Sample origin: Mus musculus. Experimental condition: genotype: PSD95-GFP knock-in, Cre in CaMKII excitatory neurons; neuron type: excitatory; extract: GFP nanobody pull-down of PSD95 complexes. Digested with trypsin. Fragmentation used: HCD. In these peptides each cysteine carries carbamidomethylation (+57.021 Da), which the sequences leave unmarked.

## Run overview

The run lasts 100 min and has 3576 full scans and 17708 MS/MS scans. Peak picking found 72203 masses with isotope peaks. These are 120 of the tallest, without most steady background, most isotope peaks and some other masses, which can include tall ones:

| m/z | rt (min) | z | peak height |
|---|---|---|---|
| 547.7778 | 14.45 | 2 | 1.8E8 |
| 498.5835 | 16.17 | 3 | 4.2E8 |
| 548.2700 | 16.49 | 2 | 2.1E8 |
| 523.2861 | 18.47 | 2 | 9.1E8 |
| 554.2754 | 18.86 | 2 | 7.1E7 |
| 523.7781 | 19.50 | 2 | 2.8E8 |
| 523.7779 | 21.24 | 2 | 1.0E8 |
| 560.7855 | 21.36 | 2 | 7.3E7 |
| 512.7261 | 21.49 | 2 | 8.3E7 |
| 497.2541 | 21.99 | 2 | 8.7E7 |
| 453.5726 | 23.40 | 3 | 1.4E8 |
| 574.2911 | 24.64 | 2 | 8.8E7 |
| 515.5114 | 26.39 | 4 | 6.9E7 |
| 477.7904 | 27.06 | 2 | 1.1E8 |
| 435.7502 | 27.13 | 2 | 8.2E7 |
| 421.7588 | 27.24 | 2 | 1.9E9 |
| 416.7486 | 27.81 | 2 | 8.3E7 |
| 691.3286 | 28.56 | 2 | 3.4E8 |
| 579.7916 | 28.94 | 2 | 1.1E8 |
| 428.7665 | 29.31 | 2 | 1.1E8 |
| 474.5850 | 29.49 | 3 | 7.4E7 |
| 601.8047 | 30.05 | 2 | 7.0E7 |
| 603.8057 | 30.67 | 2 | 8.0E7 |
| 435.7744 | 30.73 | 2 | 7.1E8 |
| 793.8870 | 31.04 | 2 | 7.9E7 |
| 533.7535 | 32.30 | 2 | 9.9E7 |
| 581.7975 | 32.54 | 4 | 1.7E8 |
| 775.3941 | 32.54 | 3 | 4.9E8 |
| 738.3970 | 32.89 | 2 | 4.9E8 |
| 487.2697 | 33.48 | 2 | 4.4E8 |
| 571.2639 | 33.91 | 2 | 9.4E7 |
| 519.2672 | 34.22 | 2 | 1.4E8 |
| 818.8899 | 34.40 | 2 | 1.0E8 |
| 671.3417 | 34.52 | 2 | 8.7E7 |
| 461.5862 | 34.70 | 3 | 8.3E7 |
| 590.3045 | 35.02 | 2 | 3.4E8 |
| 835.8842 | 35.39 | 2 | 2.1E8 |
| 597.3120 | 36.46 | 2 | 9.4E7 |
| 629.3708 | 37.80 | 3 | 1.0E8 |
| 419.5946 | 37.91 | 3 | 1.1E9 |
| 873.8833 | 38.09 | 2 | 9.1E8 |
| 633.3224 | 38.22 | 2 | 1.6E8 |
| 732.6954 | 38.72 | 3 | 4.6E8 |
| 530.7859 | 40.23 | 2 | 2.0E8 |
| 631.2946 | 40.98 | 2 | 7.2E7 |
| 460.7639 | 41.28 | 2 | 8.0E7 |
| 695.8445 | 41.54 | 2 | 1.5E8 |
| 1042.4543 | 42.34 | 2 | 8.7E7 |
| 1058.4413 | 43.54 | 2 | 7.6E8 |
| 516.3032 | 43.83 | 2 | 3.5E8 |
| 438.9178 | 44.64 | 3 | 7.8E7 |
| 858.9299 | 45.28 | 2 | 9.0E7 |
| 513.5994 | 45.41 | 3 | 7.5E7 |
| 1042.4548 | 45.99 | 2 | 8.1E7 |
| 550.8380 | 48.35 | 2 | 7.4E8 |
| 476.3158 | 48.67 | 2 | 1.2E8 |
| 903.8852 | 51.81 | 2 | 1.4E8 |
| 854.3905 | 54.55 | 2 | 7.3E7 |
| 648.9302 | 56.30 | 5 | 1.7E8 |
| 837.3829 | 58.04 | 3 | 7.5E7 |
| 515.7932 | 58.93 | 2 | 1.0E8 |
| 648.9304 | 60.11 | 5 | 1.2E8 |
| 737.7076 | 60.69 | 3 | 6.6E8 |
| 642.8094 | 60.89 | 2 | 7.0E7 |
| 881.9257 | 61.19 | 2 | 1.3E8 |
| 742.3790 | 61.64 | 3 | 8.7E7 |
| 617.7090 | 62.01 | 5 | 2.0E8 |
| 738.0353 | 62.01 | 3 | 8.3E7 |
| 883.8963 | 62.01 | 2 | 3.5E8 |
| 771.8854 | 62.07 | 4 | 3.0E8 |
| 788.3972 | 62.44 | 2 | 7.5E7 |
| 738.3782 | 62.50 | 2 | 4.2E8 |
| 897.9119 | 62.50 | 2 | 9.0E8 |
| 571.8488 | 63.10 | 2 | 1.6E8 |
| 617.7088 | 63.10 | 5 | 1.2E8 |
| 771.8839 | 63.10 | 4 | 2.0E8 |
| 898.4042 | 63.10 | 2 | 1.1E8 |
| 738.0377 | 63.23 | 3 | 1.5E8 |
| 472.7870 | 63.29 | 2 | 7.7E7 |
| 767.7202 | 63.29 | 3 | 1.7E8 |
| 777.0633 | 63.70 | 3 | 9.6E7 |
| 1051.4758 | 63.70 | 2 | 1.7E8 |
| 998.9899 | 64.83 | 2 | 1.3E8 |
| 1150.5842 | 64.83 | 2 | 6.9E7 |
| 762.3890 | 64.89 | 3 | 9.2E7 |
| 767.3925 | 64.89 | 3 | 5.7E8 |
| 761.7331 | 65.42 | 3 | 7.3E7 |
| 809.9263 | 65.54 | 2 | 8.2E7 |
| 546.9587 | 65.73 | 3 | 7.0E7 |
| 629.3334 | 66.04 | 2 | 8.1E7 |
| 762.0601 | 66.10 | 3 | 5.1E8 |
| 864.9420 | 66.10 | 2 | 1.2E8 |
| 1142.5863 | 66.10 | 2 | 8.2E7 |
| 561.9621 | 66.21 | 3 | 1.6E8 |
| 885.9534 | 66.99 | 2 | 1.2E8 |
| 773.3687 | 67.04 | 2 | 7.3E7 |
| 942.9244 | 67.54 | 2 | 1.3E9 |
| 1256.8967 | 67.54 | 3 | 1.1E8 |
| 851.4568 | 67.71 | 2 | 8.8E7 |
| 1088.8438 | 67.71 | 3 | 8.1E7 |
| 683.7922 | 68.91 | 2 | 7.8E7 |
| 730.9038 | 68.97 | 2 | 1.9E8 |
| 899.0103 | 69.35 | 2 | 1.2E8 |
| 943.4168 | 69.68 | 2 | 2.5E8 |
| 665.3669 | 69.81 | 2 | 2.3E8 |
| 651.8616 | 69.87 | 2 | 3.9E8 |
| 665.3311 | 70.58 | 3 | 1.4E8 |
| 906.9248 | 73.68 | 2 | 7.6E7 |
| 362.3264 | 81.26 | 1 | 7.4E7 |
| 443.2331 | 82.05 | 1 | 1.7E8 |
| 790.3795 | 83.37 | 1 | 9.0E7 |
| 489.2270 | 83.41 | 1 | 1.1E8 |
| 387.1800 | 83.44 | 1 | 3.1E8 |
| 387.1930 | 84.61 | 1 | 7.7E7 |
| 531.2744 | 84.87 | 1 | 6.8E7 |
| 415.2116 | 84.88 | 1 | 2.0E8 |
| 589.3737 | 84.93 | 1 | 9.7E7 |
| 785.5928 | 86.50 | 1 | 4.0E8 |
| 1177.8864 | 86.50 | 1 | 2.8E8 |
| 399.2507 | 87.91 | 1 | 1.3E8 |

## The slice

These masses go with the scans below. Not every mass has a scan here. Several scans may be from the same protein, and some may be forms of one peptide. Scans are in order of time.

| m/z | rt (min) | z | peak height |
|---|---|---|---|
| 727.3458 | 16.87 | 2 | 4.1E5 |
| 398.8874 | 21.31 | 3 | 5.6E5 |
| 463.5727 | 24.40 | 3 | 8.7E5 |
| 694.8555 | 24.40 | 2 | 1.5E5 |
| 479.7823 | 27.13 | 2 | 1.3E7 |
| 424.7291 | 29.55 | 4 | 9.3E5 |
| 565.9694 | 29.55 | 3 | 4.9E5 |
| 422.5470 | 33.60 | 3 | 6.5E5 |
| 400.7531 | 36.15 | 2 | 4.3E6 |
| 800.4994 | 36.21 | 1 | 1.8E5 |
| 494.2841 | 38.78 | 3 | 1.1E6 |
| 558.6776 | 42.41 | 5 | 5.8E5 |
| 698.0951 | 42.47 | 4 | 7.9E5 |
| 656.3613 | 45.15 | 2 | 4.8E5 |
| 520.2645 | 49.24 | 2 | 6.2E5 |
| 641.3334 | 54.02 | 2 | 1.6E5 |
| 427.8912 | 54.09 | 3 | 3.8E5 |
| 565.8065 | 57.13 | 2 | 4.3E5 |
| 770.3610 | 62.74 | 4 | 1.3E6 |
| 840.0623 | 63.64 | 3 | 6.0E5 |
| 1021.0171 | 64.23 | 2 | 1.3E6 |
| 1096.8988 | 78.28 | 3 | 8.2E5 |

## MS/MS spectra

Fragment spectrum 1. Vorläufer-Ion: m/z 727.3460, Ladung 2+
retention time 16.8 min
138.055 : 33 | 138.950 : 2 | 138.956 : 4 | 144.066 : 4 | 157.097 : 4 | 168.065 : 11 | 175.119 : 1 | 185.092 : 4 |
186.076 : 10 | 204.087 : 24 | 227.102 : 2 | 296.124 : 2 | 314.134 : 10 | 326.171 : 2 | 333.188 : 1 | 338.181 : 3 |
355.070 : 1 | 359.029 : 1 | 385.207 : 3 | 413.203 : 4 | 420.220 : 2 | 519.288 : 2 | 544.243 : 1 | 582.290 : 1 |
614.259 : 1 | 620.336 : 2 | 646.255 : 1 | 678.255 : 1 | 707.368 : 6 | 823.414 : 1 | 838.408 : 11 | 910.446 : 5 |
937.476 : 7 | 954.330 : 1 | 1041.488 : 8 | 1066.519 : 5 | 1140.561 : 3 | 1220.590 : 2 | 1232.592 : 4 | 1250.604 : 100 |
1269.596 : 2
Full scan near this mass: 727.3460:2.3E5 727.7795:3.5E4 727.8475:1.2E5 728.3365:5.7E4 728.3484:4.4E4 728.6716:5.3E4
Peak assignments: y1 = 175.119, y3 = 333.188, y4 = 420.220, y5 = 519.288, y6 = 620.336, y7 = 707.368, y8 = 838.408, y9 = 937.476, y10 = 1066.519, y11(2+) = 582.290, b2 = 185.092, b3 = 314.134, b4 = 413.203, b5 = 544.243, b3-H2O = 296.124, a2 = 157.097, a4 = 385.207, HexNAc fragment = 138.055, HexNAc fragment = 144.066, HexNAc-2H2O = 168.065, HexNAc-H2O = 186.076, HexNAc = 204.087, Y0 = 1250.604, int. PE = 227.102, int. PEV = 326.171
Leading candidate: SPEVMSTVSGTR plus O-linked sugar of composition HexNAc1 (+203.079 Da), site not determined (very likely, 90%)

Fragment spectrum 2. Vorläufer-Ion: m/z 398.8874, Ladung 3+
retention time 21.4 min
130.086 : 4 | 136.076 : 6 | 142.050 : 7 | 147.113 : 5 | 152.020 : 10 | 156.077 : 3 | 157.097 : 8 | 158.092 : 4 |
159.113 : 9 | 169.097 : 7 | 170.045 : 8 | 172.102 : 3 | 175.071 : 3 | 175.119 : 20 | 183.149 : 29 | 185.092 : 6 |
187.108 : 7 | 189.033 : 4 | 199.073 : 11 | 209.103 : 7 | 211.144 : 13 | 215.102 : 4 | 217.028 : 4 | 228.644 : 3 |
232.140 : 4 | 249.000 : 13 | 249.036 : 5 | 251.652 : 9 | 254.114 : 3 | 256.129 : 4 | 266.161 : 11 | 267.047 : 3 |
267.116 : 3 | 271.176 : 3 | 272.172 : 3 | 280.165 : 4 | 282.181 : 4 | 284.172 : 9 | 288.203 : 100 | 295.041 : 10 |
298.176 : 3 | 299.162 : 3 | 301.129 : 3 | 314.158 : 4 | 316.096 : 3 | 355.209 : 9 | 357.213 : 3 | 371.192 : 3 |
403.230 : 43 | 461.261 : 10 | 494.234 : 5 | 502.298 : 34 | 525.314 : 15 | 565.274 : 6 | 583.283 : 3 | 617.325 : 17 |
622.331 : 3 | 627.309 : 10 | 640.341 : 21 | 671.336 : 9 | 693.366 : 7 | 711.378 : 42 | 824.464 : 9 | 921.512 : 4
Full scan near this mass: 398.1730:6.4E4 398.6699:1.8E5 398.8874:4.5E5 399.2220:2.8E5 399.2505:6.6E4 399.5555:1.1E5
Peak assignments: y1 = 147.113, y2 = 284.172, y3 = 355.209, y5 = 525.314, y6 = 640.341, y7 = 711.378, y8 = 824.464, y9 = 921.512, y9(2+) = 461.261, b2 = 187.108, b4 = 371.192, y1-NH3 = 130.086, y2-H2O = 266.161, b2-H2O = 169.097, b3-H2O = 256.129, a2 = 159.113, int. SPI-H2O = 280.165, int. PIA = 282.181, int. SPI = 298.176
Leading candidate: VSSPIAN(deam)GLAHK (near certain, 99%)

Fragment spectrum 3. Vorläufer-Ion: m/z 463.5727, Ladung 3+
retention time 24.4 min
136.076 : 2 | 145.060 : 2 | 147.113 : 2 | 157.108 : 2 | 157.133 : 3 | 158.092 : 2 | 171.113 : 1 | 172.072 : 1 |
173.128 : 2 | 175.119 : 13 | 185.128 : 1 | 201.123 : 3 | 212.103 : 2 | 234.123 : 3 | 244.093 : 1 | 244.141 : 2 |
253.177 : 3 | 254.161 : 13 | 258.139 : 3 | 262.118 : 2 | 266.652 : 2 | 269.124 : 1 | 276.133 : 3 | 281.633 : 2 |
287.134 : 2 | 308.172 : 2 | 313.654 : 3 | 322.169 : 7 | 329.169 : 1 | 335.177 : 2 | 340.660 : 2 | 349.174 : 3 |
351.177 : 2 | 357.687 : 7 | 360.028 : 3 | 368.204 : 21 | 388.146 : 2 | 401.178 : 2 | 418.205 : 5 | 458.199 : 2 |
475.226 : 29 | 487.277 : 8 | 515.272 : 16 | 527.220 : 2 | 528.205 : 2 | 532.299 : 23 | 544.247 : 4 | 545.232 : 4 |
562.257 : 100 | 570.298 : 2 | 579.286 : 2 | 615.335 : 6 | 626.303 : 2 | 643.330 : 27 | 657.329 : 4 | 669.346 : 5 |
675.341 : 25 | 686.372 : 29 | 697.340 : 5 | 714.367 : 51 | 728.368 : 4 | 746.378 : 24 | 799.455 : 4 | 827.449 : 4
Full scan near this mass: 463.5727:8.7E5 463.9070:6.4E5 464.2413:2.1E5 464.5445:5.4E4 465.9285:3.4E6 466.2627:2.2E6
Peak assignments: y1 = 175.119, y3 = 418.205, y4 = 475.226, y5 = 562.257, y5(2+) = 281.633, y6 = 675.341, y7 = 746.378, b2 = 254.161, b3 = 368.204, b4 = 515.272, b4(2+) = 258.139, b5 = 643.330, b5(2+) = 322.169, b6 = 714.367, b6(2+) = 357.687, b7 = 827.449, y1-H2O = 157.108, y1-NH3 = 158.092, y2-NH3 = 287.134, y3-NH3 = 401.178, y4-NH3 = 458.199, y5-H2O = 544.247, y5-NH3 = 545.232, y6-H2O = 657.329, y6-H2O(2+) = 329.169, y7-H2O = 728.368, b3-NH3 = 351.177, b5-NH3 = 626.303, b5-NH3(2+) = 313.654, b6-NH3 = 697.340, b6-NH3(2+) = 349.174, a4 = 487.277, a5 = 615.335, a6 = 686.372, a7 = 799.455, int. SG = 145.060, int. AL-CO = 157.133, int. GN = 172.072, int. LS-CO = 173.128, int. AL = 185.128, int. LS = 201.123, int. PN = 212.103, int. NF-CO = 234.123, int. NE = 244.093, int. NF = 262.118, int. FQ = 276.133, int. SGNE = 388.146
Leading candidate: RPNFQALSGNER (near certain, 99%)

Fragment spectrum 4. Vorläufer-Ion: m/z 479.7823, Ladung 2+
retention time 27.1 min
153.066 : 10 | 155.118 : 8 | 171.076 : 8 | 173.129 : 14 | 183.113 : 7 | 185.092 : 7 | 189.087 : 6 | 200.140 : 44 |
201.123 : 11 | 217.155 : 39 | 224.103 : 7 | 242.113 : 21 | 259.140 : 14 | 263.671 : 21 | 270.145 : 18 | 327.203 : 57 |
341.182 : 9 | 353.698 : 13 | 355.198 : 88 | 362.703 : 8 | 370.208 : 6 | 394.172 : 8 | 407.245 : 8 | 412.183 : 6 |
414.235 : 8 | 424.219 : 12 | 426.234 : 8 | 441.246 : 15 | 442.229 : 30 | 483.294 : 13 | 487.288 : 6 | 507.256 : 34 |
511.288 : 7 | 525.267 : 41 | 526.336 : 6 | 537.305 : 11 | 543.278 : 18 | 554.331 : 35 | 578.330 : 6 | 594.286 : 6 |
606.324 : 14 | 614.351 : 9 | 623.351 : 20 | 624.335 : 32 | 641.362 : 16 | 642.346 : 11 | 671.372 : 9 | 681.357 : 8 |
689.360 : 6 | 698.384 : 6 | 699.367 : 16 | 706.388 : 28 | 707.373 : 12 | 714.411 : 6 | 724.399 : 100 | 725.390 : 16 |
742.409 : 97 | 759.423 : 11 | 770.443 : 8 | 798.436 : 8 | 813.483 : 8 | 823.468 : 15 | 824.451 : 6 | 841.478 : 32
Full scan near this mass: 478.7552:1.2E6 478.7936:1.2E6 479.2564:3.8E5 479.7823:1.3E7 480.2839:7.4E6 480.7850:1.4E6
Peak assignments: y2 = 217.155, y8 = 759.423, b2 = 200.140, b5 = 441.246, b6 = 554.331, b7 = 641.362, b8 = 742.409, b9 = 841.478, b2-NH3 = 183.113, b5-NH3 = 424.219, b6-NH3 = 537.305, b7-H2O = 623.351, b7-NH3 = 624.335, b8-H2O = 724.399, b8-NH3 = 725.390, b8-H2O(2+) = 362.703, b9-H2O = 823.468, b9-NH3 = 824.451, a6 = 526.336, a8 = 714.411, a9 = 813.483, int. ST-H2O = 171.076, int. IS-CO = 173.129, int. PS = 185.092, int. ST = 189.087, int. IS = 201.123, int. PSG-H2O = 224.103, int. PSG = 242.113, int. PSGI = 355.198, int. KPSG = 370.208, int. PSGIS = 442.229, int. PSGIST = 543.278
Leading candidate: AKPSGISTVV (near certain, 99%)

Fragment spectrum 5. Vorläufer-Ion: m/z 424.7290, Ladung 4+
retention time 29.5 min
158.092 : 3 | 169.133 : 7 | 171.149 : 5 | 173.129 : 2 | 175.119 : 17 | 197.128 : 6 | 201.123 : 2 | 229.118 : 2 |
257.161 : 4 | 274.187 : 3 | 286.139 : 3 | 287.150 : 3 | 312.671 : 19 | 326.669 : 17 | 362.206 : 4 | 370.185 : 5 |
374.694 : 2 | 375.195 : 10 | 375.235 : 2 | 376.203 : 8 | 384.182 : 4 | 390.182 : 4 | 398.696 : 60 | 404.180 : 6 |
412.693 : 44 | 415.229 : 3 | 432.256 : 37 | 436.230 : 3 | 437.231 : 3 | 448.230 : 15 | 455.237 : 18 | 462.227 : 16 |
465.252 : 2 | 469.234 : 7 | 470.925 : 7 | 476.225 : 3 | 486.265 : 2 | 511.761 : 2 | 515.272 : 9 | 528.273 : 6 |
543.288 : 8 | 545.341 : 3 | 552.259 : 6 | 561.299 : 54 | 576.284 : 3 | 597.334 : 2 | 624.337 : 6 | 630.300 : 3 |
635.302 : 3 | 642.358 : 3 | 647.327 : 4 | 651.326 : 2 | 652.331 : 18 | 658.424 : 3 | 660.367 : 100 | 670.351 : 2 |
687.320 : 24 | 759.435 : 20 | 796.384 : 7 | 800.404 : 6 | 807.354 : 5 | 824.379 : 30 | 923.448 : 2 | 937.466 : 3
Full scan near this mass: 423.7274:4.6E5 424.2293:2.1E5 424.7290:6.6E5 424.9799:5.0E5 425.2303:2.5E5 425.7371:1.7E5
Peak assignments: y1 = 175.119, y2 = 274.187, y3 = 375.235, y4 = 432.256, y5 = 561.299, y6 = 660.367, y7 = 759.435, y12(3+) = 470.925, y14(3+) = 528.273, b3 = 286.139, b7 = 800.404, b8 = 937.466, b8(2+) = 469.234, y1-NH3 = 158.092, y2-NH3 = 257.161, y4-NH3 = 415.229, y5-H2O = 543.288, y6-H2O = 642.358, b12-H2O(2+) = 652.331, int. TV-CO = 173.129, int. TV = 201.123, int. VE = 229.118, int. PNHV = 448.230, int. GDFR = 476.225, int. FRPN = 515.272
Leading candidate: IGDFRPNHVVEGTVR (near certain, 99%)

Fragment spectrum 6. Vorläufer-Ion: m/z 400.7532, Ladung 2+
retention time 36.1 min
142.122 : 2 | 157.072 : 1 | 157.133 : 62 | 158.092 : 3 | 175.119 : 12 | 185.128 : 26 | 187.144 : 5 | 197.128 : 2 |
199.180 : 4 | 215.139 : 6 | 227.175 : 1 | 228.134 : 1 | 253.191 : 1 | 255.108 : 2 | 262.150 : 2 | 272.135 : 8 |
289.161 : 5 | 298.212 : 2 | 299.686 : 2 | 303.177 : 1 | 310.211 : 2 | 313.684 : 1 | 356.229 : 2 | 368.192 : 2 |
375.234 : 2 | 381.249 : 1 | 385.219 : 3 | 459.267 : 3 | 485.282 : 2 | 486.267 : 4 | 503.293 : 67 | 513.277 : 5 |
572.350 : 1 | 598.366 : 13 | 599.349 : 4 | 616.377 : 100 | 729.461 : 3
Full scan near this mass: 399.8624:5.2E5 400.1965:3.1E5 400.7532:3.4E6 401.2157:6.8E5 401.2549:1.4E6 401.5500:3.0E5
Peak assignments: y1 = 175.119, y2 = 289.161, y4 = 503.293, y5 = 616.377, y6 = 729.461, b2 = 185.128, b3 = 298.212, y1-NH3 = 158.092, y2-NH3 = 272.135, y3-NH3 = 385.219, y4-H2O = 485.282, y4-NH3 = 486.267, y5-H2O = 598.366, y5-NH3 = 599.349, y5-H2O(2+) = 299.686, y6-H2O(2+) = 356.229, b4-H2O = 381.249, a2 = 157.133, int. LT-CO = 187.144, int. LT-H2O = 197.128, int. LL-CO = 199.180, int. LT = 215.139, int. LL = 227.175, int. LN = 228.134
Leading candidate: ALLTLNR (very likely, 95%)

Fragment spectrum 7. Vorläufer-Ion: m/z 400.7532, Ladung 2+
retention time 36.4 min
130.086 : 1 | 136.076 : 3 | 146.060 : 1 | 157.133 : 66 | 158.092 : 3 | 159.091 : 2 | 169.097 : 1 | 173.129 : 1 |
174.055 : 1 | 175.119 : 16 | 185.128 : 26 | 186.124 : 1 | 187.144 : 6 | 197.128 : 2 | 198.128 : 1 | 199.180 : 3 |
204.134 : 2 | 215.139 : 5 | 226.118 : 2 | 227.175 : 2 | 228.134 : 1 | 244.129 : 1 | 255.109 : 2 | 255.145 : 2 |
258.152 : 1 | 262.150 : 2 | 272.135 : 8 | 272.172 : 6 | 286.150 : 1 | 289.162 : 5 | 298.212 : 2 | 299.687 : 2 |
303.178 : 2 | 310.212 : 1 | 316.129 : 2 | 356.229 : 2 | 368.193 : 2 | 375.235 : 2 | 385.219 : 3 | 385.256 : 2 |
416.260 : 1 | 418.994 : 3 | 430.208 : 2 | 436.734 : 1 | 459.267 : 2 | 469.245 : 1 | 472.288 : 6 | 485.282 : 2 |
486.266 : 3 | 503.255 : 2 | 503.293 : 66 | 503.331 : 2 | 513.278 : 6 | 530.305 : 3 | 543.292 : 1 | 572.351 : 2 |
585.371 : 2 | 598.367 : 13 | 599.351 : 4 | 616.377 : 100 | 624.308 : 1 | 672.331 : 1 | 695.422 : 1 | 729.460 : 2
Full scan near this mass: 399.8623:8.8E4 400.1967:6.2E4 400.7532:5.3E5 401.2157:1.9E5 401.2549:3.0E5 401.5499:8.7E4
The same precursor as scan 6 and at about the same time. Shared peaks include scan 6's b2, b3, y1, y2, y4, y5 and y6.
Peak assignments: y1 = 175.119, y2 = 289.162, y4 = 503.293, y5 = 616.377, y6 = 729.460, b2 = 185.128, b3 = 298.212, y1-NH3 = 158.092, y2-NH3 = 272.135, y3-NH3 = 385.219, y4-H2O = 485.282, y4-NH3 = 486.266, y5-H2O = 598.367, y5-NH3 = 599.351, y5-H2O(2+) = 299.687, y6-H2O(2+) = 356.229, a2 = 157.133, int. LT-CO = 187.144, int. LT-H2O = 197.128, int. LL-CO = 199.180, int. LT = 215.139, int. LL = 227.175, int. LN = 228.134
Leading candidate: ALLTLNR (very likely, 95%)
Probably co-isolated: DKWIENLQR, 3+, precursor 401.22. Ions: b2 = 244.129, y2 = 303.178, y3 = 416.260, b3 = 430.208, y4 = 530.305, b4 = 543.292, b5 = 672.331

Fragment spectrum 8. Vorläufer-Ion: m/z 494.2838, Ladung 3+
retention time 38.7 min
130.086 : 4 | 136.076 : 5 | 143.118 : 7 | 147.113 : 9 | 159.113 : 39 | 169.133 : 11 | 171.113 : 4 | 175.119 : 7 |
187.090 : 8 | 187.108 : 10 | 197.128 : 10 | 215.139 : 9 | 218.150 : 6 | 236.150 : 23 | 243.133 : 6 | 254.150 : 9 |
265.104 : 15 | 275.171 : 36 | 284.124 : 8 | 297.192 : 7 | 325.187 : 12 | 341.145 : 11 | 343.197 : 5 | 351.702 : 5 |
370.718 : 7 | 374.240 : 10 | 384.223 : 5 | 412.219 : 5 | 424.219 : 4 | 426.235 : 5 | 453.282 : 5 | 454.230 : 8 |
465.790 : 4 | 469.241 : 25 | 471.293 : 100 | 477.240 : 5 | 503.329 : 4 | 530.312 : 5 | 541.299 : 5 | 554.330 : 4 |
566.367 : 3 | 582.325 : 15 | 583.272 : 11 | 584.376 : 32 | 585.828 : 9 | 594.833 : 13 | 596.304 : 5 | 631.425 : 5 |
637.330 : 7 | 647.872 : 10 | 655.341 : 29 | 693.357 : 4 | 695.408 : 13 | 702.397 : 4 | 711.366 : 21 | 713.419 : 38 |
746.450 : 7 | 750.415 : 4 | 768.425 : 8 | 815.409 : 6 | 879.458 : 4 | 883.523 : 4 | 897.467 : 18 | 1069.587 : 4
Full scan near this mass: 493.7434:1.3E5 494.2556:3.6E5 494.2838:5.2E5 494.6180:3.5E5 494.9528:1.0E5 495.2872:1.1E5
Peak assignments: y1 = 147.113, y2 = 218.150, y3 = 275.171, y4 = 374.240, y5 = 471.293, y5(2+) = 236.150, y6 = 584.376, y7 = 713.419, y9 = 883.523, y11 = 1069.587, y13(2+) = 647.872, b2 = 187.108, b7 = 655.341, b8 = 768.425, b9 = 897.467, y1-NH3 = 130.086, y7-H2O = 695.408, b3-H2O = 297.192, b7-H2O = 637.330, b8-H2O = 750.415, b9-H2O = 879.458, b12-H2O(2+) = 594.833, a2 = 159.113, int. GL-CO = 143.118, int. PV-CO = 169.133, int. GL = 171.113, int. PV = 197.128, int. LE-CO = 215.139, int. LE = 243.133, int. PVG = 254.150, int. PGE = 284.124, int. PVGA = 325.187, int. PGEG = 341.145, int. KPGE = 412.219, int. PGEGL = 454.230, int. PGEGLE = 583.272
Leading candidate: SVKPGEGLELPVGAK (near certain, 99%)

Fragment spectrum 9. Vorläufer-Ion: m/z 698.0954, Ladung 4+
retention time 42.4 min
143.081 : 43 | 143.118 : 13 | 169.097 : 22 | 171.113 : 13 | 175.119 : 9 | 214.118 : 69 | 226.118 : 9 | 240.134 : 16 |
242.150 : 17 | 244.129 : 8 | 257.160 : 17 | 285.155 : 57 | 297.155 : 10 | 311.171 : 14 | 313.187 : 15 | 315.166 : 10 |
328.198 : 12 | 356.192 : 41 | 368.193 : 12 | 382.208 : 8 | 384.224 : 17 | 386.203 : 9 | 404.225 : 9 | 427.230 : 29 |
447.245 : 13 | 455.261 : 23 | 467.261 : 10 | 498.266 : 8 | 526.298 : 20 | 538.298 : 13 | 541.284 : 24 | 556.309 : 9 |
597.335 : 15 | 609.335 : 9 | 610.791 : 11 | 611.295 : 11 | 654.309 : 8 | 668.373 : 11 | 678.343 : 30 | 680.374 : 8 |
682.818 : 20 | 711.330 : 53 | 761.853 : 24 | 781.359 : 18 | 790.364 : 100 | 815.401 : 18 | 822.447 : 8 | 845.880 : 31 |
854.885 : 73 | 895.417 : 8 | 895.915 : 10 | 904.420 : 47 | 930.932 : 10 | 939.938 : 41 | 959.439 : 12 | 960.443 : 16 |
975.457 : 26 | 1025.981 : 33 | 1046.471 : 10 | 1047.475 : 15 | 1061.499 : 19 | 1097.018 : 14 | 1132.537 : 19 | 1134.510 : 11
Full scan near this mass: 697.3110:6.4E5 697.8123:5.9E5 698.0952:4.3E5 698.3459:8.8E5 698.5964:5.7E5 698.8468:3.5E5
Peak assignments: y1 = 175.119, y3 = 404.225, y4 = 541.284, y5 = 678.343, y6 = 815.401, y11(2+) = 610.791, y12(2+) = 654.309, y13(2+) = 682.818, y14(2+) = 711.330, y15(2+) = 761.853, y16(2+) = 790.364, y17(2+) = 854.885, y18(2+) = 904.420, y19(2+) = 939.938, y20(2+) = 975.457, y21(2+) = 1025.981, y22(2+) = 1061.499, y23(2+) = 1097.018, y24(2+) = 1132.537, b2 = 143.081, b3 = 214.118, b4 = 285.155, b5 = 356.192, b6 = 427.230, b7 = 526.298, b8 = 597.335, b9 = 668.373, y16-H2O(2+) = 781.359, y17-H2O(2+) = 845.880, y18-H2O(2+) = 895.417, y19-H2O(2+) = 930.932, b11-H2O = 822.447, a4 = 257.160, a5 = 328.198, int. AV-CO = 143.118, int. AV = 171.113, int. AAT-H2O = 226.118, int. AAV = 242.150, int. AAT = 244.129, int. AAAV = 313.187, int. AAAT = 315.166, y11(2+) 13C = 611.295, y18-H2O(2+) 13C = 895.915
Leading candidate: AAAAAAVAAATAAVEGTGGSGGGPHHHHQTR (near certain, 99%)

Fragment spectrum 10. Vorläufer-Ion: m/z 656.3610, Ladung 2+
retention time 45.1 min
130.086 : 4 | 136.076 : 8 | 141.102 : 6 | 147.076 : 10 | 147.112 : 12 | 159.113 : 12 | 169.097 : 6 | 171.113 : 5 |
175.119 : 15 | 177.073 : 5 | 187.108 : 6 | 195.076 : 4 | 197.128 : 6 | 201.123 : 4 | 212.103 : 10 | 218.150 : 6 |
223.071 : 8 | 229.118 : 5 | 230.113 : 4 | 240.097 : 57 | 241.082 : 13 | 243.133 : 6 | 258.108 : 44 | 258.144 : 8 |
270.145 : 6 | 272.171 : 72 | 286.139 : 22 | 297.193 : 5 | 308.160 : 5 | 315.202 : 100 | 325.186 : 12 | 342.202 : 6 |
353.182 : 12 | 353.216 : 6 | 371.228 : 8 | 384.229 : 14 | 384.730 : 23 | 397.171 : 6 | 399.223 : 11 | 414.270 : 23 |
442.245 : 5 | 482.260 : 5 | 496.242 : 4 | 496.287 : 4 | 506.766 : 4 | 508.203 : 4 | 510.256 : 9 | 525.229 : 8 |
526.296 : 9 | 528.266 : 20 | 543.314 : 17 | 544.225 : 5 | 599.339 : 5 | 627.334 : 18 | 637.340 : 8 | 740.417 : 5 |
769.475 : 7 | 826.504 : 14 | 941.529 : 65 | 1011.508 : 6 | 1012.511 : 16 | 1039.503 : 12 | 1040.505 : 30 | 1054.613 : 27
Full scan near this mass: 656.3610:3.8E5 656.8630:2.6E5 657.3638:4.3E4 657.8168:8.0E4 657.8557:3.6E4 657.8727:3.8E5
Peak assignments: y1 = 147.112, y2 = 218.150, y3 = 315.202, y4 = 414.270, y5 = 543.314, y7 = 769.475, y8 = 826.504, y9 = 941.529, y10 = 1054.613, b2 = 258.108, y1-NH3 = 130.086, y2-NH3 = 201.123, y3-H2O = 297.193, b2-H2O = 240.097, b2-NH3 = 241.082, b3-H2O = 353.182, b5-H2O = 525.229, a2 = 230.113, int. PA-CO = 141.102, int. PA = 169.097, int. GI = 171.113, int. VP = 197.128, int. IN(deam) = 229.118, int. IE = 243.133, int. IN(deam)G = 286.139, int. IEV = 342.202, int. IN(deam)GI = 399.223
Leading candidate: EQIN(deam)GIIEVPAK (near certain, 99%)

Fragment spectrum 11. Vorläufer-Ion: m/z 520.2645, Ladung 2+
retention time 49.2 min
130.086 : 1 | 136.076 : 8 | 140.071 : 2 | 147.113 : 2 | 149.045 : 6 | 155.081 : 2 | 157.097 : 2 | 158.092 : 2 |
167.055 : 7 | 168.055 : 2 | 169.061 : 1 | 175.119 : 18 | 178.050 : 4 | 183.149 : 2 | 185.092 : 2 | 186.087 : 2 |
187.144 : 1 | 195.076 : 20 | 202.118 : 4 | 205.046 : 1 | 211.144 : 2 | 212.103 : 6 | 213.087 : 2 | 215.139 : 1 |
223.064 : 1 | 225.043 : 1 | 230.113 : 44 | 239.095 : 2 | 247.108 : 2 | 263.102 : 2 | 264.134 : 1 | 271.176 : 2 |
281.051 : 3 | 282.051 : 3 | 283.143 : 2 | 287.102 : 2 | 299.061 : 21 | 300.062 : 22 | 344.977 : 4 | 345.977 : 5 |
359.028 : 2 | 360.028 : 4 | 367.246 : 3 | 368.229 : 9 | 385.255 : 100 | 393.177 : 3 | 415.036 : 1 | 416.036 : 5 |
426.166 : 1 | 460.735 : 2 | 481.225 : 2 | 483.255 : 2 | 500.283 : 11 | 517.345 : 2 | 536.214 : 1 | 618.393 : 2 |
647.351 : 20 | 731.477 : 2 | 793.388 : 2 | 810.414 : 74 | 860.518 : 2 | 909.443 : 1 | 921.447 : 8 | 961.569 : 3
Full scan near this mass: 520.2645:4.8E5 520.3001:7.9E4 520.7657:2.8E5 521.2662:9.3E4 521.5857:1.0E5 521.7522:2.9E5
Peak assignments: y1 = 175.119, y3 = 385.255, y4 = 500.283, y5 = 647.351, y6 = 810.414, b2 = 230.113, b3 = 393.177, y1-NH3 = 158.092, y2-NH3 = 271.176, y3-H2O = 367.246, y3-NH3 = 368.229, y4-NH3 = 483.255, y6-NH3 = 793.388, y7-NH3 = 921.447, y7-H2O(2+) = 460.735, b2-H2O = 212.103, b2-NH3 = 213.087, a2 = 202.118, int. PL-CO = 183.149, int. PL = 211.144, int. FD = 263.102, int. YFD = 426.166, Y immonium = 136.076
Leading candidate: TQYFDPLR (near certain, 99%)

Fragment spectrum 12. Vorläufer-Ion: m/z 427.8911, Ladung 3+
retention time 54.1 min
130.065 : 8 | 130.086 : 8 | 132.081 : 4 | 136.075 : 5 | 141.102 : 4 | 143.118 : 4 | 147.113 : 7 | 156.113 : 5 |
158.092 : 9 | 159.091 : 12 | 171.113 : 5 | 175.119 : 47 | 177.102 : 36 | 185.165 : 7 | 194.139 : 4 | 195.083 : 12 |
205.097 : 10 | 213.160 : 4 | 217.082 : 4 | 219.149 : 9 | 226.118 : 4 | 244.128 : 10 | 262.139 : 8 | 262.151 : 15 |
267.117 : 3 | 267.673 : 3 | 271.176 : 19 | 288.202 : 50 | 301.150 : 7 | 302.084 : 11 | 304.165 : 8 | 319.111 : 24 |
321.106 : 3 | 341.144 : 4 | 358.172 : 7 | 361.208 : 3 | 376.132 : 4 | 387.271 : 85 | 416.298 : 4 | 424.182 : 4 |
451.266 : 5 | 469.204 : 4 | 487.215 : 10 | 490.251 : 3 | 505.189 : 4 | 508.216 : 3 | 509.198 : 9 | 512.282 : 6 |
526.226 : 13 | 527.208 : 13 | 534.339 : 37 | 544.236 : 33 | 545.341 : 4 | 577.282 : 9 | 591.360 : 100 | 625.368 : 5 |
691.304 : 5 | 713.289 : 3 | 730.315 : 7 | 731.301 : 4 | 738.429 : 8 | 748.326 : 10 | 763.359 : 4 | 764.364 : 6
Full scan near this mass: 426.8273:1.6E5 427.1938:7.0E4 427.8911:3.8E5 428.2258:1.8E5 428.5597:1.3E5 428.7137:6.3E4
Peak assignments: y1 = 175.119, y2 = 288.202, y3 = 387.271, y3(2+) = 194.139, y4 = 534.339, y4(2+) = 267.673, y5 = 591.360, y6 = 738.429, y10(2+) = 577.282, b2 = 244.128, b3 = 358.172, b4 = 487.215, b5 = 544.236, b6 = 691.304, b7 = 748.326, y1-NH3 = 158.092, y2-NH3 = 271.176, y6-NH3(2+) = 361.208, b2-H2O = 226.118, b3-NH3 = 341.144, b4-H2O = 469.204, b5-H2O = 526.226, b5-NH3 = 527.208, b7-H2O = 730.315, b7-NH3 = 731.301, int. GF-CO = 177.102, int. VL-CO = 185.165, int. GF = 205.097, int. VL = 213.160, int. GFV = 304.165
Leading candidate: KDNEGFGFVLR (near certain, 99%)

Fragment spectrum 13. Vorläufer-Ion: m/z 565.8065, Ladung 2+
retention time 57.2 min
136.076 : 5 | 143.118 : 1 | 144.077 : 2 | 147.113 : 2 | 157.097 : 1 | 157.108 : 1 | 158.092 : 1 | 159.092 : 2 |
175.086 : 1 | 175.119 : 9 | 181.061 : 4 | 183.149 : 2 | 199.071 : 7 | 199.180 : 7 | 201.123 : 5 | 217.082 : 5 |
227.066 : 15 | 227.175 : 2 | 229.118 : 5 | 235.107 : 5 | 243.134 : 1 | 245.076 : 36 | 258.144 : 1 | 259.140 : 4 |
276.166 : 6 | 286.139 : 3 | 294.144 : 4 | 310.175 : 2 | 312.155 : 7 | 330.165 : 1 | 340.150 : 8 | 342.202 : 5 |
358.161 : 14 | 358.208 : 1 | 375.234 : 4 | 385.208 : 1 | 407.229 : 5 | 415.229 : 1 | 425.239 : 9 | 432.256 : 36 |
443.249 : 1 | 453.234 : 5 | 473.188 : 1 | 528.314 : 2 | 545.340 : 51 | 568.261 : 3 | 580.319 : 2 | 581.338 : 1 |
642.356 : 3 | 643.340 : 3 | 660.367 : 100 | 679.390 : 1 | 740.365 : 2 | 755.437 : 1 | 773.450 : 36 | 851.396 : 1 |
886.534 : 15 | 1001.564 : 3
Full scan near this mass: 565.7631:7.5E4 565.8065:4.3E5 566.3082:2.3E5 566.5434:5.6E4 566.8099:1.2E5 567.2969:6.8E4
Peak assignments: y1 = 175.119, y2 = 276.166, y3 = 375.234, y4 = 432.256, y5 = 545.340, y6 = 660.367, y7 = 773.450, y8 = 886.534, y9 = 1001.564, b2 = 245.076, b3 = 358.161, y1-H2O = 157.108, y1-NH3 = 158.092, y2-NH3 = 259.140, y3-NH3 = 358.208, y4-NH3 = 415.229, y5-NH3 = 528.314, y6-H2O = 642.356, y6-NH3 = 643.340, y7-H2O = 755.437, b2-H2O = 227.066, b3-H2O = 340.150, b4-H2O = 453.234, b5-H2O = 568.261, a2 = 217.082, a3 = 330.165, int. GV = 157.097, int. LI-CO = 199.180, int. VT = 201.123, int. LI = 227.175, int. DL = 229.118, int. GVT = 258.144, int. DLG = 286.139, int. DLI = 342.202, int. DLGV = 385.208
Leading candidate: EDLIDLGVTR (near certain, 99%)

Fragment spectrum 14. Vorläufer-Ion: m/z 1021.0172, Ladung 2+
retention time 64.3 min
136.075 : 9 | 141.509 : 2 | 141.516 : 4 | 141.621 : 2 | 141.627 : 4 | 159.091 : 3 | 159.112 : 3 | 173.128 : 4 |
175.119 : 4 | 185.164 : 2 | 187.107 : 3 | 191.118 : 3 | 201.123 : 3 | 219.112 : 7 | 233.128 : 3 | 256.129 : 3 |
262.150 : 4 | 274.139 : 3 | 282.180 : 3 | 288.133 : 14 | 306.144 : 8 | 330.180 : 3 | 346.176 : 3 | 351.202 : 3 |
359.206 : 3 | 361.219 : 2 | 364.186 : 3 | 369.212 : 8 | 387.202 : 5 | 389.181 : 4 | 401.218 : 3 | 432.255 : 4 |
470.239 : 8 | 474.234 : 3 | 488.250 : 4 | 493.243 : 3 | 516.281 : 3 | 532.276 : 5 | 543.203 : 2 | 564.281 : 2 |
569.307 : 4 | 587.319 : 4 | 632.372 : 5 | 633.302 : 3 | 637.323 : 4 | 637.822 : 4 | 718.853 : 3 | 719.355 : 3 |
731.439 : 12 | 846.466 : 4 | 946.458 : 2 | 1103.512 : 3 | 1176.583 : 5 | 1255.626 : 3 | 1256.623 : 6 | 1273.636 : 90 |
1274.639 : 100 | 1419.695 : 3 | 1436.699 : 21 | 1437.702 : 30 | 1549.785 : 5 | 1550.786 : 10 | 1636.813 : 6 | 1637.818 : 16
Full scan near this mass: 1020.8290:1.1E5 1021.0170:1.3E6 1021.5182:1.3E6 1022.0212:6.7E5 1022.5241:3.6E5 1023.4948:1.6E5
Peak assignments: y1 = 175.119, y2 = 262.150, y3 = 361.219, y4 = 432.255, y6 = 632.372, y7 = 731.439, y8 = 846.466, y11 = 1176.583, y12 = 1273.636, y12(2+) = 637.323, y13 = 1436.699, y13(2+) = 718.853, y14 = 1549.785, y15 = 1636.813, b2 = 219.112, b3 = 306.144, y12-H2O = 1255.626, b3-H2O = 288.133, b4-H2O = 387.202, b5-H2O = 474.234, b6-H2O = 587.319, a2 = 191.118, int. SV-CO = 159.112, int. SL-CO = 173.128, int. SV = 187.107, int. SL = 201.123, int. SVS-H2O = 256.129, int. SVS = 274.139, int. SLY-H2O = 346.176, int. SLY = 364.186, int. PSNED = 543.203, Y immonium = 136.075, y12(2+) 13C = 637.822, y13(2+) 13C = 719.355, y12 13C = 1274.639, y13 13C = 1437.702, y14 13C = 1550.786
Leading candidate: FASVSLYPSNEDVSLAVSR (near certain, 99%)

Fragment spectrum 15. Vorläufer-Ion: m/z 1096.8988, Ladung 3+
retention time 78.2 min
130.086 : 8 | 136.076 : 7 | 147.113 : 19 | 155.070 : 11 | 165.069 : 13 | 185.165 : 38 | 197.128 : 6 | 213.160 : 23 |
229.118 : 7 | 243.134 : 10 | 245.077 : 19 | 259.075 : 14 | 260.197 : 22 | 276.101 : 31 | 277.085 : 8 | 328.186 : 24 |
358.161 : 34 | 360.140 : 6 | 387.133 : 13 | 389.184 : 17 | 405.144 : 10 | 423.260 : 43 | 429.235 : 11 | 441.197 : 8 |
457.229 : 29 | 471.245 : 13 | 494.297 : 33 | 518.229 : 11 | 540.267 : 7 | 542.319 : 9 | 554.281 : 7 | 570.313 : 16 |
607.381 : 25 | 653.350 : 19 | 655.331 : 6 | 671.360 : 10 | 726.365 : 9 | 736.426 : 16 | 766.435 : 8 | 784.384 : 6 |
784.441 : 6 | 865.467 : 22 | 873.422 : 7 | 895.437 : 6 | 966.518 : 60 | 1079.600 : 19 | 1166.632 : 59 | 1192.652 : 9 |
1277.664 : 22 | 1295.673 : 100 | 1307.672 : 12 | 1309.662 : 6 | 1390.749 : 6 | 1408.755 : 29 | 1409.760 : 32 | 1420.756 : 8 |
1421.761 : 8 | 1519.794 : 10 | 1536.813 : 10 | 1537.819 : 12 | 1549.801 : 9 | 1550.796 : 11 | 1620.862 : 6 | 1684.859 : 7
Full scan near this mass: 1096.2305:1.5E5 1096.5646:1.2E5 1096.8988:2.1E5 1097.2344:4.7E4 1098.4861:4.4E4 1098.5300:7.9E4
Peak assignments: y1 = 147.113, y2 = 260.197, y3 = 423.260, y6 = 766.435, b2 = 213.160, b3 = 328.186, b4 = 457.229, b5 = 570.313, b6 = 671.360, b7 = 784.441, y1-NH3 = 130.086, y11-H2O = 1307.672, b6-H2O = 653.350, a2 = 185.165, a4 = 429.235, a5 = 542.319, int. LDE = 358.161, int. LDEI = 471.245, Y immonium = 136.076
Leading candidate: VLDEITLCRTDLEIQYETLSEELTYLK with an M+1 precursor (very likely, 85%)

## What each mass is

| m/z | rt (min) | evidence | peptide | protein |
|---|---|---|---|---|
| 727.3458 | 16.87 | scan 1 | SPEVMSTVSGTR with O-linked sugar of composition HexNAc1 (+203.079 Da) (unlocalised) | Shank2 |
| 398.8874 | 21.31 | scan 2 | VSSPIAN(deam)GLAHK | Arhgef26 |
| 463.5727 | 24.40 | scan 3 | RPNFQALSGNER | Grik5 |
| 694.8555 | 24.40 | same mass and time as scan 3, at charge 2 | RPNFQALSGNER | Grik5 |
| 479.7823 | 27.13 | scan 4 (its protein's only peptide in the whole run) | AKPSGISTVV | Iqsec1 (rests on one peptide) |
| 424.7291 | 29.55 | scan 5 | IGDFRPNHVVEGTVR | Kcnj16 |
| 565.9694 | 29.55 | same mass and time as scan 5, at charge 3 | IGDFRPNHVVEGTVR | Kcnj16 |
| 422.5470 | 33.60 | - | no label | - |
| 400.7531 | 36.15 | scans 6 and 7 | ALLTLNR | Kcnj16 |
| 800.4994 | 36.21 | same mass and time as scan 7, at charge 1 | ALLTLNR | Kcnj16 |
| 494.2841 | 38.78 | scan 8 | SVKPGEGLELPVGAK | Shank2 |
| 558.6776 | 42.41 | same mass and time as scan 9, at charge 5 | AAAAAAVAAATAAVEGTGGSGGGPHHHHQTR | Kcna4 |
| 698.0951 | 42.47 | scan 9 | AAAAAAVAAATAAVEGTGGSGGGPHHHHQTR | Kcna4 |
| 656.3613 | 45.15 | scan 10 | EQIN(deam)GIIEVPAK | Grik5 |
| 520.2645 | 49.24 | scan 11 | TQYFDPLR | Kcna4 |
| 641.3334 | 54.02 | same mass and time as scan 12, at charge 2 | KDNEGFGFVLR | Shank2 |
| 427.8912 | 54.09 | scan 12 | KDNEGFGFVLR | Shank2 |
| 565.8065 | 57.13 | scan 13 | EDLIDLGVTR | Shank2 |
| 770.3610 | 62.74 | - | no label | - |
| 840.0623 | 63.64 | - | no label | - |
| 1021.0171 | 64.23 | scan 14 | FASVSLYPSNEDVSLAVSR | Grik5 |
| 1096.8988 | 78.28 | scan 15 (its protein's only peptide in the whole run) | VLDEITLCRTDLEIQYETLSEELTYLK with an M+1 precursor | Krt25 (or a close relative), a contaminant (rests on one peptide) |

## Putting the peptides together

- Scans 1, 8, 12 and 13: 4 peptides of SH3 and multiple ankyrin repeat domains protein 2 (Shank2, Q80Z38). These scans cover residues 253-263, 1264-1278, 1286-1297 and 1450-1459 of its 1476 residues.
- Scans 3, 10 and 14: 3 peptides of Glutamate receptor ionotropic, kainate 5 (Grik5, Q61626). These scans cover residues 49-60, 133-151 and 431-442 of its 979 residues.
- Scans 5, 6 and 7: 2 peptides of Inward rectifier potassium channel 16 (Kcnj16, Q9Z307). These scans cover residues 203-217 and 406-412 of its 419 residues.
- Scans 9 and 11: 2 peptides of Potassium voltage-gated channel subfamily A member 4 (Kcna4, Q61423). These scans cover residues 38-68 and 210-217 of its 654 residues.